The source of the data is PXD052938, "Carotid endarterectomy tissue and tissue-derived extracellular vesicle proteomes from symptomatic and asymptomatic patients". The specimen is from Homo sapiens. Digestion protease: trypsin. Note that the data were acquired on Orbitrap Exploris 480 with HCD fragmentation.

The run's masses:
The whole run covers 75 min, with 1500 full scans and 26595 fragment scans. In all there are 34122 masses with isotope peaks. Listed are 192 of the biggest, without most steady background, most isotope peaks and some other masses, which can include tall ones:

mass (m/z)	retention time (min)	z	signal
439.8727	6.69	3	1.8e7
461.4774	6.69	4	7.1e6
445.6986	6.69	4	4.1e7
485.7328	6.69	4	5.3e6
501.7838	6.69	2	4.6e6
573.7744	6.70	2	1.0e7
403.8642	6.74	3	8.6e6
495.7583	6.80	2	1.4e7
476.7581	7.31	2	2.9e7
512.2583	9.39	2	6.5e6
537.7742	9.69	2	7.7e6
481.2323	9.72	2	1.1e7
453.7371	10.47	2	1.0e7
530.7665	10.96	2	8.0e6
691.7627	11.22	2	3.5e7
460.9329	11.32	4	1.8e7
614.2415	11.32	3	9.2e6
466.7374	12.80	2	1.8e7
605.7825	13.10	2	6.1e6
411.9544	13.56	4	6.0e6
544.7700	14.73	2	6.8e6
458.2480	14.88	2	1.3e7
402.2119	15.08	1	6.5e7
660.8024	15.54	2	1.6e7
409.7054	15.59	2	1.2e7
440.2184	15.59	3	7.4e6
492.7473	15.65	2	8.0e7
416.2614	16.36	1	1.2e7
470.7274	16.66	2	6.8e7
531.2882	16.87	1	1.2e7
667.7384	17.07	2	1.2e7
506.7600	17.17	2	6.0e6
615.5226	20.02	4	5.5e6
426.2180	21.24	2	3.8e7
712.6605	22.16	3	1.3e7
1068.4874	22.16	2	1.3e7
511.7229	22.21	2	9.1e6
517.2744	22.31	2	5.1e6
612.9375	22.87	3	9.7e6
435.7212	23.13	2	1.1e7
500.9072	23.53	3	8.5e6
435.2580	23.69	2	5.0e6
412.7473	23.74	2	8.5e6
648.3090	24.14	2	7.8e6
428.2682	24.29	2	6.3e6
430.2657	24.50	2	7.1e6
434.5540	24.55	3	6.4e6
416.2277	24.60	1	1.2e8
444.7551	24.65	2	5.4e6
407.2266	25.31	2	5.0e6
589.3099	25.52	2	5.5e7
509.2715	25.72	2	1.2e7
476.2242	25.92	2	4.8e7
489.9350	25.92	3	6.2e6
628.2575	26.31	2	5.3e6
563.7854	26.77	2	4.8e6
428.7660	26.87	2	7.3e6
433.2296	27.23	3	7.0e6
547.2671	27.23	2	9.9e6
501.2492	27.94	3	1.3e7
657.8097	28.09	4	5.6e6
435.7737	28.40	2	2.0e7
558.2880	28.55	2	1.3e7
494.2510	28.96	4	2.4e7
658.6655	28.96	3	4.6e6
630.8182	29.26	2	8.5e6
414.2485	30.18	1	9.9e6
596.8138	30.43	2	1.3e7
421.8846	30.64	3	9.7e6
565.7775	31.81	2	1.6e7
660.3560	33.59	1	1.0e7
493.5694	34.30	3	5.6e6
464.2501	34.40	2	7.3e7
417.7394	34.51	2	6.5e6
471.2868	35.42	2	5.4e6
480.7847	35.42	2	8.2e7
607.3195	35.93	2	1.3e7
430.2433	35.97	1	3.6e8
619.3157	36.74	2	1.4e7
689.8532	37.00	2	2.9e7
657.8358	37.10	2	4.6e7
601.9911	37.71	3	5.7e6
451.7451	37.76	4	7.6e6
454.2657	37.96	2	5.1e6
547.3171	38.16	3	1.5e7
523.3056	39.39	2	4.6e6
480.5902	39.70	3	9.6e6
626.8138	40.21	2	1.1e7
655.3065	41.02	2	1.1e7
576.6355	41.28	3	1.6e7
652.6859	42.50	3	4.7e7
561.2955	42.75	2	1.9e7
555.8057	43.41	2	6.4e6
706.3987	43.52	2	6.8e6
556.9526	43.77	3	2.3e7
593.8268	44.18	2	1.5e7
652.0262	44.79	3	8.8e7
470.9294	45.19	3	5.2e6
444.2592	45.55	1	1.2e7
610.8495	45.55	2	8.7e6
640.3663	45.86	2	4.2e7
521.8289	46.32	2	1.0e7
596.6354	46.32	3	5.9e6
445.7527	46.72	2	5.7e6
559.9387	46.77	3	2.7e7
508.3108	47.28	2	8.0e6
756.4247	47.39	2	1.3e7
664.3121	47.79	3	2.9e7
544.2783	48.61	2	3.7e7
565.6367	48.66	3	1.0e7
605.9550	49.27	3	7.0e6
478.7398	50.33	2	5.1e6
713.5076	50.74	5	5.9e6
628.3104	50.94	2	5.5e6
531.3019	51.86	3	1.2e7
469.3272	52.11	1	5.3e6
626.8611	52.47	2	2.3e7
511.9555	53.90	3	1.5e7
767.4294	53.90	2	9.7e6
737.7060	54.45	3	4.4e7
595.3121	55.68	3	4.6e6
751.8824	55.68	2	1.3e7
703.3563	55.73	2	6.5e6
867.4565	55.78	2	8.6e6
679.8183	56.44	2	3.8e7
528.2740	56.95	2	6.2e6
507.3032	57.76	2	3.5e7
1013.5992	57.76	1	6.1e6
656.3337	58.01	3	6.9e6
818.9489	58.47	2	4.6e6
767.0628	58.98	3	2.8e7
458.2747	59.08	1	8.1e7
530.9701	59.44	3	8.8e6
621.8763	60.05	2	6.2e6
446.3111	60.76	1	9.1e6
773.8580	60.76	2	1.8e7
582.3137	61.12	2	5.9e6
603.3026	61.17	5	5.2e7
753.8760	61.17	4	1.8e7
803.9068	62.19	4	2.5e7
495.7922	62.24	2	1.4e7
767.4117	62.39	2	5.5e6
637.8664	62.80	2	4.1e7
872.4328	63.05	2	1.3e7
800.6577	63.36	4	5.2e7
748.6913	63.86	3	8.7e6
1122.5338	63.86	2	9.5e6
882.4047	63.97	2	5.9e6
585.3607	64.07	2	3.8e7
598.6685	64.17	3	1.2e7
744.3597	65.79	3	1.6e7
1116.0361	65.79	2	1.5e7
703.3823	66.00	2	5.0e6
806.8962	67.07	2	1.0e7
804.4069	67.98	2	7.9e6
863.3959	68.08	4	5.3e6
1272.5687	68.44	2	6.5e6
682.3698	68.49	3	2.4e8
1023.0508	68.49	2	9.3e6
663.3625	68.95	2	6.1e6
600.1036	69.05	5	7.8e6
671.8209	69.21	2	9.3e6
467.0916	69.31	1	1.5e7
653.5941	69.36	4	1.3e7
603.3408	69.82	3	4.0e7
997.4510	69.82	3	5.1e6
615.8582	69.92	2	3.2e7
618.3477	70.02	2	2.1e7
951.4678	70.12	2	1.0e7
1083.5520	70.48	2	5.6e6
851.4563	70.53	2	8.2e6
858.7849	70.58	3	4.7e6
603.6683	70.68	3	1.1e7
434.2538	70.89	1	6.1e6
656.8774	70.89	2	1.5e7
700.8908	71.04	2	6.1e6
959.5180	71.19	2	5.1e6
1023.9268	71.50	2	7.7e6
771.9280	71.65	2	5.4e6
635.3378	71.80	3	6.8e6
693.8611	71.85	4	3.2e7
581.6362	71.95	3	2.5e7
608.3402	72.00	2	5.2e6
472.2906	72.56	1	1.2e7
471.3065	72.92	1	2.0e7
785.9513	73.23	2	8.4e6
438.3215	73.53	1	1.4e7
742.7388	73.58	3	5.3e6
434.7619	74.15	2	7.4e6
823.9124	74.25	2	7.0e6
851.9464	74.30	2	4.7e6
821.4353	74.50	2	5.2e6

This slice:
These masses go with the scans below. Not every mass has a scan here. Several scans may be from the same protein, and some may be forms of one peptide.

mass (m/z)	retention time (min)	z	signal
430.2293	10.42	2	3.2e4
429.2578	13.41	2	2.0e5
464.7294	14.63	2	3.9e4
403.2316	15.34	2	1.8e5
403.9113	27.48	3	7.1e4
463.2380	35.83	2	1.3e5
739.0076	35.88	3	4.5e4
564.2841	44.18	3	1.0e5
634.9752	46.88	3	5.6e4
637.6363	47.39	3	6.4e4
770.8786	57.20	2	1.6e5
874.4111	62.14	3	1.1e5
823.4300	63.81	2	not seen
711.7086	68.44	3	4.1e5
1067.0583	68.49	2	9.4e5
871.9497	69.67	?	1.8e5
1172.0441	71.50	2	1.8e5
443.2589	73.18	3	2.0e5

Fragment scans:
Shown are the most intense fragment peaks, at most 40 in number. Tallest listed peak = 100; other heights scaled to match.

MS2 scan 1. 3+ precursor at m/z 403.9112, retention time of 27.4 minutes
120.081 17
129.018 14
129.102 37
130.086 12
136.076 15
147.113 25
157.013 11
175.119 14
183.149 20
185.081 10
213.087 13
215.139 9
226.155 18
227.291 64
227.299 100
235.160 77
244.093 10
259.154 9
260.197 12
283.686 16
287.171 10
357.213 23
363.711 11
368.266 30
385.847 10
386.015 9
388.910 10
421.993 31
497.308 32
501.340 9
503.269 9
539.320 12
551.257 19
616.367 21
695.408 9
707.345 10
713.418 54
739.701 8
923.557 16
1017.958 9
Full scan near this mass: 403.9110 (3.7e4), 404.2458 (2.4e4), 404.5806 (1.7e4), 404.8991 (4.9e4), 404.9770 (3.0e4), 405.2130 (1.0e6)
Leading candidate: TGKPIPDQLLK, probability 99%
Source protein: 3-hydroxyanthranilate 3,4-dioxygenase (HAAO, P46952)
What each peak is: 129.102 [y1-H2O], 130.086 [y1-NH3], 147.113 [y1], 260.197 [y2], 287.171 [b3], 357.213 [y6++], 497.308 [b5], 501.340 [y4], 616.367 [y5], 695.408 [y6-H2O], 713.418 [y6], 923.557 [y8]

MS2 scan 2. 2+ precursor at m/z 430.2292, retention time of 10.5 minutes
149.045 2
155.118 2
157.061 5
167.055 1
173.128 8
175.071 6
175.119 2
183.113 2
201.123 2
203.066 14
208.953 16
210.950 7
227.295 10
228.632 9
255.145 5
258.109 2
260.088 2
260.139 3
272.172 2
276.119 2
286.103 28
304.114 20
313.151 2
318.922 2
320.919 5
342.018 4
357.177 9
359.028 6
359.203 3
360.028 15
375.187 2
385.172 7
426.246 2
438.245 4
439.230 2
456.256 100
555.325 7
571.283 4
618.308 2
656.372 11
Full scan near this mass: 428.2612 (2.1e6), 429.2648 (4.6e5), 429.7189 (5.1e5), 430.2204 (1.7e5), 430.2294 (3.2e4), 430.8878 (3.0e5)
Leading candidate: LQNELDK, probability 60%
Source protein: Isoform Beta of cGMP-dependent protein kinase 1 (PRKG1, Q13976-2), if the peptide is right
What each peak is: 618.308 [y5]
Further peaks fit a co-eluting peptide: SDTVPSPR [z=2] - 175.119 [y1], 203.066 [b2], 272.172 [y2], 304.114 [b3], 359.203 [y3], 456.256 [y4], 555.325 [y5], 656.372 [y6]

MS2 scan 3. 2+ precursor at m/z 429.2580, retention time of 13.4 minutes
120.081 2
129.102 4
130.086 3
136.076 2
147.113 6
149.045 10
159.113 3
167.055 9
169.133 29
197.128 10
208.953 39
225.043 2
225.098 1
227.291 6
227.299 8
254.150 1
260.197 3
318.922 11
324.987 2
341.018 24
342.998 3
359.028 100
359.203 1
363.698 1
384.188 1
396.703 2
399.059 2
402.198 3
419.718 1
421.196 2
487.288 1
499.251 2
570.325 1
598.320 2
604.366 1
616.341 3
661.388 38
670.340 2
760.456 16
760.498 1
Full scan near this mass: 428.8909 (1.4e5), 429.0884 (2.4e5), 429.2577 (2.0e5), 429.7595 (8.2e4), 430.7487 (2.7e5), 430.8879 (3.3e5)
Leading candidate: PVGSTGVIK, probability 90%
Source protein: PDZ and LIM domain protein 5 (PDLIM5, Q96HC4)
What each peak is: 129.102 [y1-H2O], 130.086 [y1-NH3], 147.113 [y1], 169.133 [a2], 197.128 [b2], 254.150 [b3], 260.197 [y2], 499.251 [b6], 570.325 [a7], 598.320 [b7], 604.366 [y6], 661.388 [y7], 760.456 [y8]

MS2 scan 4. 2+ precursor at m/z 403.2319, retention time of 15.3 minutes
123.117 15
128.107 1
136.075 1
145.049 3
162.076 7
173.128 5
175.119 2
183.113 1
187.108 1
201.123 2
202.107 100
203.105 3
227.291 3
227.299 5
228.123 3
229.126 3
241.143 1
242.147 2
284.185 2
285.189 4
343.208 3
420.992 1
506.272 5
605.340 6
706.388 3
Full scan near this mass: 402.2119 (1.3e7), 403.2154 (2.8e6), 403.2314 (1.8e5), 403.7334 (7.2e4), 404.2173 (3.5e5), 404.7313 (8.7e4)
Leading candidate: VTVYPAR, probability 99%
Source protein: HLA class II histocompatibility antigen, DR beta 5 chain (HLA-DRB5, Q30154)
What each peak is: 136.075 [imm Y], 173.128 [a2], 175.119 [y1], 183.113 [b2-H2O], 201.123 [b2], 229.126 [y2-NH3], 343.208 [y3], 506.272 [y4], 605.340 [y5], 706.388 [y6]

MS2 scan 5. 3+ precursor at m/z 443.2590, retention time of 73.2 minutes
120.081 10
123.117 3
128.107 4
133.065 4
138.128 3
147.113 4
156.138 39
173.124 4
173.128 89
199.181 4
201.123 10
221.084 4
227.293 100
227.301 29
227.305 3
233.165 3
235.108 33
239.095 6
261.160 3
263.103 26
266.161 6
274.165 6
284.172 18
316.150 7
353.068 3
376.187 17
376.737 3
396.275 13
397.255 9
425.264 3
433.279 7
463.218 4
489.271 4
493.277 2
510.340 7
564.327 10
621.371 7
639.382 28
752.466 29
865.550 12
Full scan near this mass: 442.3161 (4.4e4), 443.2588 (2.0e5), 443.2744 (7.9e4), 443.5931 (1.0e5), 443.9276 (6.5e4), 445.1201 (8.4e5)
Leading candidate: SLDFLIELLHK, probability 99%
Source protein: Dynactin subunit 1 (DCTN1, Q14203)
What each peak is: 120.081 [imm F], 147.113 [y1], 173.128 [a2], 201.123 [b2], 233.165 [int. FL-CO], 235.108 [int. DF-CO], 261.160 [int. FL], 263.103 [int. DF], 266.161 [y2-H2O], 284.172 [y2], 316.150 [b3], 376.187 [int. LDF], 376.737 [y6++], 397.255 [y3], 433.279 [y7++], 463.218 [b4], 489.271 [int. LDFL], 493.277 [int. ELLH], 510.340 [y4], 564.327 [y9++], 621.371 [y5-H2O], 639.382 [y5], 752.466 [y6], 865.550 [y7]

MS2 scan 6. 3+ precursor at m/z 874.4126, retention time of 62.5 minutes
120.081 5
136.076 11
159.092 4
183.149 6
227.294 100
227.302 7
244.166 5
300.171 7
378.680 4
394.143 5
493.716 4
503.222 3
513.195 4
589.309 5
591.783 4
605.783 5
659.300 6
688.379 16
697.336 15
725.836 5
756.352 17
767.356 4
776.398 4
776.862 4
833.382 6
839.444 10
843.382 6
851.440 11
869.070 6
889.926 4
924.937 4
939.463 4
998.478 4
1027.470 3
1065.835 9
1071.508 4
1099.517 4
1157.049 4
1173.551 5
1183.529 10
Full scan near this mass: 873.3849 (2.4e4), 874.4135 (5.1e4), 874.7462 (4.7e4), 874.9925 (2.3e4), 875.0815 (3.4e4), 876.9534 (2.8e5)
Leading candidate: RGFEVVYM[Oxidation]TEPIDEYC[Carbamidomethyl]VQ[Deamidated]QLK, probability 50%; alternatively RGFEVVYM[Oxidation]TEPIDEYC[Carbamidomethyl]VQQ[Deamidated]LK, probability 40%
The peaks do not settle the modification site.
Source protein: Heat shock protein HSP 90-beta (HSP90AB1, P08238)
What each peak is (top candidate): 120.081 [imm F], 136.076 [imm Y], 300.171 [y5-NH3++], 589.309 [b5], 605.783 [b10-H2O++], 688.379 [b6], 697.336 [y11++], 776.398 [y6], 833.382 [b14-NH3++], 851.440 [b7], 939.463 [y7], 998.478 [b8], 1099.517 [b9], 1183.529 [y9]

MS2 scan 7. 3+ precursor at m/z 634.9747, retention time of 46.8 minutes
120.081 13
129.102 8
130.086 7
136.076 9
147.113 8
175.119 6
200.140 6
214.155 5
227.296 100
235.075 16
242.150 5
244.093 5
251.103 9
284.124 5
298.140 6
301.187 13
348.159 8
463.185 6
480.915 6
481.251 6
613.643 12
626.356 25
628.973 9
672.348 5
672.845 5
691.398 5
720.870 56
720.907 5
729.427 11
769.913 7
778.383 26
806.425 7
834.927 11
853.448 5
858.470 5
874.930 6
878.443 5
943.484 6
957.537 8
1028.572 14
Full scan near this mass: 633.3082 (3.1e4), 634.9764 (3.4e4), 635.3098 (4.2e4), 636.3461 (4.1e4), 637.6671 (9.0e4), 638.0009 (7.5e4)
Leading candidate: M[Oxidation]SLDPADLTHDTTGLTAK, probability 99%
Source protein: Neudesin (NENF, Q9UMX5)
What each peak is: 129.102 [y1-H2O], 130.086 [y1-NH3], 147.113 [y1], 200.140 [y2-H2O], 235.075 [b2], 284.124 [int. DPA], 301.187 [y3-H2O], 348.159 [b3], 463.185 [b4], 613.643 [prec-CH4SO+++], 628.973 [prec-H2O+++], 672.348 [y13++], 672.845 [y13++ M+1], 691.398 [y7], 720.870 [y14++], 778.383 [y15++], 806.425 [y8], 834.927 [y16++], 878.443 [y17++], 943.484 [y9]

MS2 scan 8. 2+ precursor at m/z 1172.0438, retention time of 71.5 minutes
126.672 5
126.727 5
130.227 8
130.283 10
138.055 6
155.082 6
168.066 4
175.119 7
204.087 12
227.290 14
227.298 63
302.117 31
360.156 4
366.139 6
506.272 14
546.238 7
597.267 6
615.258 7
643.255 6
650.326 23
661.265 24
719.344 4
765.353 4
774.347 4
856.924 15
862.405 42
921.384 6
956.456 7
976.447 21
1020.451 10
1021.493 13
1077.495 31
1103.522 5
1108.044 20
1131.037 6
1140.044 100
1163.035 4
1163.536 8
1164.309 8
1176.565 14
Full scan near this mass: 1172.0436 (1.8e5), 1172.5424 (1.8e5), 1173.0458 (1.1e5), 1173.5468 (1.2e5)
Leading candidate: none found

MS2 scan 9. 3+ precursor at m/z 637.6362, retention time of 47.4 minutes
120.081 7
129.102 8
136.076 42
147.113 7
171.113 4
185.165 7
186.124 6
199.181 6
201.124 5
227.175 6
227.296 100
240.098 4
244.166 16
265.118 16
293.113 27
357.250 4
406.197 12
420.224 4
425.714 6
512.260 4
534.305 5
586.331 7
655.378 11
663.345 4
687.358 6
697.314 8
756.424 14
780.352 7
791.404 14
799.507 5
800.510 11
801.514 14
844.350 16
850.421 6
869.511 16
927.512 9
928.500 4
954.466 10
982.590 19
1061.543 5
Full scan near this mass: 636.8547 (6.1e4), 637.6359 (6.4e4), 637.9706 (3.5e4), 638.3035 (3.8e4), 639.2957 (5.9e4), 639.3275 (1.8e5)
Leading candidate: HPVSLEQYLM[Oxidation]EGSYNK, probability 90%
Source protein: 26S proteasome non-ATPase regulatory subunit 8 (PSMD8, P48556)
What each peak is: 129.102 [y1-H2O], 136.076 [imm Y], 147.113 [y1], 534.305 [b5], 663.345 [b6], 697.314 [y6], 780.352 [y13-H2O++], 791.404 [b7], 844.350 [y7], 954.466 [b8]

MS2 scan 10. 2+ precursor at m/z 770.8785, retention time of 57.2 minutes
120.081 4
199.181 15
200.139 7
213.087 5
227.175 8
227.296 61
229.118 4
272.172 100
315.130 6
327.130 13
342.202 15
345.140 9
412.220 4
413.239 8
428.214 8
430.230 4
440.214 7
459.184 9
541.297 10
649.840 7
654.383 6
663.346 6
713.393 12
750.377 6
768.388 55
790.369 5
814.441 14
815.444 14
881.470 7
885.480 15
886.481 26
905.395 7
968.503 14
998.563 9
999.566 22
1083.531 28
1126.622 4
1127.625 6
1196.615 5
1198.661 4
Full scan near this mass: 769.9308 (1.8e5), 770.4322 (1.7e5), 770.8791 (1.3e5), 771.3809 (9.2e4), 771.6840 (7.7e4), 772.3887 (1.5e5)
Leading candidate: ETNLDSLPLVDTHS, probability 90%
Source protein: Vimentin (VIM, P08670)
What each peak is: 213.087 [b2-H2O], 327.130 [b3-H2O], 345.140 [b3], 440.214 [b4-H2O], 459.184 [y4], 663.346 [int. PLVDTH], 750.377 [y7-H2O], 768.388 [y7], 881.470 [y8], 968.503 [y9], 1083.531 [y10], 1196.615 [y11]

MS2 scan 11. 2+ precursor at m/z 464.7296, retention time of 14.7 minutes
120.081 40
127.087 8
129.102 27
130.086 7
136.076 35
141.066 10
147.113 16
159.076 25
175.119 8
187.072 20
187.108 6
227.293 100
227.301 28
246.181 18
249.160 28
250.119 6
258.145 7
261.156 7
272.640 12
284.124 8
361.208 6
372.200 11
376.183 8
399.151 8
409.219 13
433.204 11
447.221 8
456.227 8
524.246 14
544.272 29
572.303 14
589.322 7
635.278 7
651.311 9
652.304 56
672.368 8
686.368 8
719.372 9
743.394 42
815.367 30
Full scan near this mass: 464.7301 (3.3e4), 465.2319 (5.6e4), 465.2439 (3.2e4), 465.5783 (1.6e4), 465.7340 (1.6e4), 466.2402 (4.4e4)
Leading candidate: IYQDAYR, probability 99%
Source protein: Transcription factor A, mitochondrial (TFAM, Q00059)
What each peak is: 136.076 [imm Y], 175.119 [y1], 249.160 [a2], 409.219 [y3], 524.246 [y4], 635.278 [y5-NH3], 652.304 [y5], 815.367 [y6]
Further peaks fit a co-eluting peptide: KGTVEGFEPADNK [z=3] - 147.113 [y1], 261.156 [y2], 376.183 [y3], 447.221 [y4], 544.272 [y5], 572.303 [b6], 719.372 [b7]

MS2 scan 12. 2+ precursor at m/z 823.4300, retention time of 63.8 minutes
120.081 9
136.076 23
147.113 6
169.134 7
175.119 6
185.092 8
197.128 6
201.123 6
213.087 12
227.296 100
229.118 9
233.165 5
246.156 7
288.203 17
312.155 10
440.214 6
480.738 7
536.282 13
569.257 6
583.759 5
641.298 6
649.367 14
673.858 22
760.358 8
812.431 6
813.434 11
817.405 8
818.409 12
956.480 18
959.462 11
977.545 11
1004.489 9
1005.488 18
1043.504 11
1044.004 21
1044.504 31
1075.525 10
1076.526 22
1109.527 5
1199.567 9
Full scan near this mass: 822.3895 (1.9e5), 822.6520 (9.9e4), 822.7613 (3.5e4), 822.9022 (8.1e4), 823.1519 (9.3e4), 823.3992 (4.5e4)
Leading candidate: DLAPGTNPPFLVYNK, probability 50%
Source protein: Chloride intracellular channel protein 2 (CLIC2, O15247), if the peptide is right
What each peak is: 120.081 [imm F], 136.076 [imm Y], 147.113 [y1], 201.123 [a2], 229.118 [b2], 673.858 [y12++], 977.545 [y8]

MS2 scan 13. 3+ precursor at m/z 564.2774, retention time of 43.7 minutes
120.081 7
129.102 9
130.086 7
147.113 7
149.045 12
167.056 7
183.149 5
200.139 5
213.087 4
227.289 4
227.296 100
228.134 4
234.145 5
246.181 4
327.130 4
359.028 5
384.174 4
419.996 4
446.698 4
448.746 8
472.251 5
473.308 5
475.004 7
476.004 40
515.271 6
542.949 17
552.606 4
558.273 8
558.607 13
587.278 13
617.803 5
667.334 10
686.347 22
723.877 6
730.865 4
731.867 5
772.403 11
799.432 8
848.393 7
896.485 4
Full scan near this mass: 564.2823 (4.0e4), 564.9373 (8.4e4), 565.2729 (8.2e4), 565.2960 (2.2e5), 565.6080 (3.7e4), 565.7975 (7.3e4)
Leading candidate: ETNLDSLPLVDTHSK, carrying a sodium ion in place of a proton (+21.982 Da) at an undetermined site, probability 90%
Source protein: Vimentin (VIM, P08670)
What each peak is: 129.102 [y1-H2O], 130.086 [y1-NH3], 147.113 [y1], 213.087 [b2-H2O], 234.145 [y2], 327.130 [b3-H2O], 448.746 [y8++], 472.251 [y4], 558.273 [prec-H2O+++], 558.607 [prec-NH3+++], 587.278 [y5], 686.347 [y6], 730.865 [y13++], 799.432 [y7], 896.485 [y8]

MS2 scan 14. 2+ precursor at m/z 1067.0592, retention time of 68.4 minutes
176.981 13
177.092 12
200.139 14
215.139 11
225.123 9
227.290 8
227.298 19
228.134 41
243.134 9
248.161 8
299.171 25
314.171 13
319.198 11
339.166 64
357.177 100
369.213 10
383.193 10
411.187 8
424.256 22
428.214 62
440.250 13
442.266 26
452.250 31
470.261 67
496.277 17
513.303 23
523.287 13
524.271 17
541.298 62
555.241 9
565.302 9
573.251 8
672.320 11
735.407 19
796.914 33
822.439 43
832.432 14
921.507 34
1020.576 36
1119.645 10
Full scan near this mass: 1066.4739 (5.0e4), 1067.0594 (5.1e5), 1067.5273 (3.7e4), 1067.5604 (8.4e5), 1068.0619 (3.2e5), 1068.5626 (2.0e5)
Leading candidate: EINLAPDSSSVVVSGLM[Oxidation]VATK, probability 99%
Source protein: Fibronectin (FN1, P02751)
What each peak is: 200.139 [int. IN-CO], 215.139 [a2], 225.123 [b2-H2O], 228.134 [int. IN], 243.134 [b2], 248.161 [y2], 299.171 [int. NLA], 319.198 [y3], 339.166 [b3-H2O], 357.177 [b3], 442.266 [a4], 452.250 [b4-H2O], 470.261 [b4], 513.303 [a5], 523.287 [b5-H2O], 524.271 [b5-NH3], 541.298 [b5], 565.302 [y5], 573.251 [int. PDSSSV], 735.407 [y7], 796.914 [y16++], 822.439 [y8], 832.432 [y17++], 921.507 [y9], 1020.576 [y10], 1119.645 [y11]

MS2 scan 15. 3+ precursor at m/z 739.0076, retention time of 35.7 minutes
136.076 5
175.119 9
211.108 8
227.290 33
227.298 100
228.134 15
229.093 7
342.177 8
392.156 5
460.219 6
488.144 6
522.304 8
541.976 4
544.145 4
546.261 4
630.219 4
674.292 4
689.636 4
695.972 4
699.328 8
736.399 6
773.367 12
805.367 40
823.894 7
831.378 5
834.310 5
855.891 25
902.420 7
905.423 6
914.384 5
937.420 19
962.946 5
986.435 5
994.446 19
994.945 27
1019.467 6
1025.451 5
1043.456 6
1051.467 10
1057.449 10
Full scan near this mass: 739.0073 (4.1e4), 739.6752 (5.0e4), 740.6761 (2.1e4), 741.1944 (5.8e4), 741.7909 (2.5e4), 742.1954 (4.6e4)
Leading candidate: INNYTPDM[Oxidation]NREDVDYAIR, probability 99%
Source protein: Macrophage metalloelastase (MMP12, P39900)
What each peak is: 136.076 [imm Y], 175.119 [y1], 211.108 [b2-NH3], 228.134 [b2], 342.177 [b3], 392.156 [int. NNY], 522.304 [y4], 674.292 [b11-NH3++], 699.328 [y11++], 736.399 [y6], 773.367 [y13-CH4SO++], 805.367 [y13++], 823.894 [y14-CH4SO++], 855.891 [y14++], 905.423 [y15-CH4SO++], 937.420 [y15++], 994.446 [y16++], 994.945 [y16++ M+1], 1019.467 [y17-CH4SO++], 1051.467 [y17++]

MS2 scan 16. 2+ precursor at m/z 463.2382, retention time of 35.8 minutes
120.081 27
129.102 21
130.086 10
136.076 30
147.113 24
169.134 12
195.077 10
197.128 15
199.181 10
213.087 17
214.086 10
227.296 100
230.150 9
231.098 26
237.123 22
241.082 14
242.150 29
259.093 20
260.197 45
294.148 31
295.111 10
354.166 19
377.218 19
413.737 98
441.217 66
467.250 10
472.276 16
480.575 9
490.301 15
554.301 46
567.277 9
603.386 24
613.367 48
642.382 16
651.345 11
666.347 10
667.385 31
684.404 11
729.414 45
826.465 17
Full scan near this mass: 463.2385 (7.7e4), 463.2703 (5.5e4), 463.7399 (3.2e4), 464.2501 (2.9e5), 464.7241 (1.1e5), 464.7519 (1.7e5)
Leading candidate: EELLFM[Oxidation]K, probability 99%
Source protein: Keratin, type I cytoskeletal 18 (KRT18, P05783) (or a close relative)
What each peak is: 120.081 [imm F], 129.102 [y1-H2O], 130.086 [y1-NH3], 147.113 [y1], 230.150 [y2-CH4SO], 231.098 [a2], 241.082 [b2-H2O], 259.093 [b2], 294.148 [y2], 354.166 [b3-H2O], 377.218 [y3-CH4SO], 441.217 [y3], 467.250 [b4-H2O], 490.301 [y4-CH4SO], 554.301 [y4], 603.386 [y5-CH4SO], 667.385 [y5]
Further peaks fit a co-eluting peptide: VPSGLPDLK [z=2] - 197.128 [b2], 260.197 [y2], 472.276 [y4], 642.382 [y6], 666.347 [b7], 729.414 [y7], 826.465 [y8]

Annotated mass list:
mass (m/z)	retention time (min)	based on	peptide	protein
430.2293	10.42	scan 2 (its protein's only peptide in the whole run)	LQNELDK (uncertain)	PRKG1, if the peptide is right (rests on one peptide)
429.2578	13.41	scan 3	PVGSTGVIK	PDLIM5
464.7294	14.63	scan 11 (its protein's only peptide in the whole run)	IYQDAYR	TFAM (rests on one peptide)
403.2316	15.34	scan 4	VTVYPAR	HLA-DRB5
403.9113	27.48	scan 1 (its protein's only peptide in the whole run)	TGKPIPDQLLK	HAAO (rests on one peptide)
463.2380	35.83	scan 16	EELLFM[Oxidation]K	KRT18 (or a close relative)
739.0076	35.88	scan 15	INNYTPDM[Oxidation]NREDVDYAIR	MMP12
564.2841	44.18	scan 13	ETNLDSLPLVDTHSK and a sodium ion in place of a proton (+21.982 Da), position not fixed by the fragments	VIM
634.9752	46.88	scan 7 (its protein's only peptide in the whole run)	M[Oxidation]SLDPADLTHDTTGLTAK	NENF (rests on one peptide)
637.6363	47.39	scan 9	HPVSLEQYLM[Oxidation]EGSYNK	PSMD8
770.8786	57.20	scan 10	ETNLDSLPLVDTHS	VIM
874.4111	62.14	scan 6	RGFEVVYM[Oxidation]TEPIDEYC[Carbamidomethyl]VQ[Deamidated]QLK (site uncertain)	HSP90AB1
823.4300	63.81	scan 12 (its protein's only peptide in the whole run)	DLAPGTNPPFLVYNK (uncertain)	CLIC2, if the peptide is right (rests on one peptide)
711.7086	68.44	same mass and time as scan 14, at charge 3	EINLAPDSSSVVVSGLM[Oxidation]VATK	FN1
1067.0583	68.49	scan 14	EINLAPDSSSVVVSGLM[Oxidation]VATK	FN1
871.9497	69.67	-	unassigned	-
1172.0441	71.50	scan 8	unassigned	-
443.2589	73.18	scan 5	SLDFLIELLHK	DCTN1

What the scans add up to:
- Scans 10 and 13: 2 peptides of Vimentin (VIM, P08670). These scans cover residues 425-439 of its 466 residues.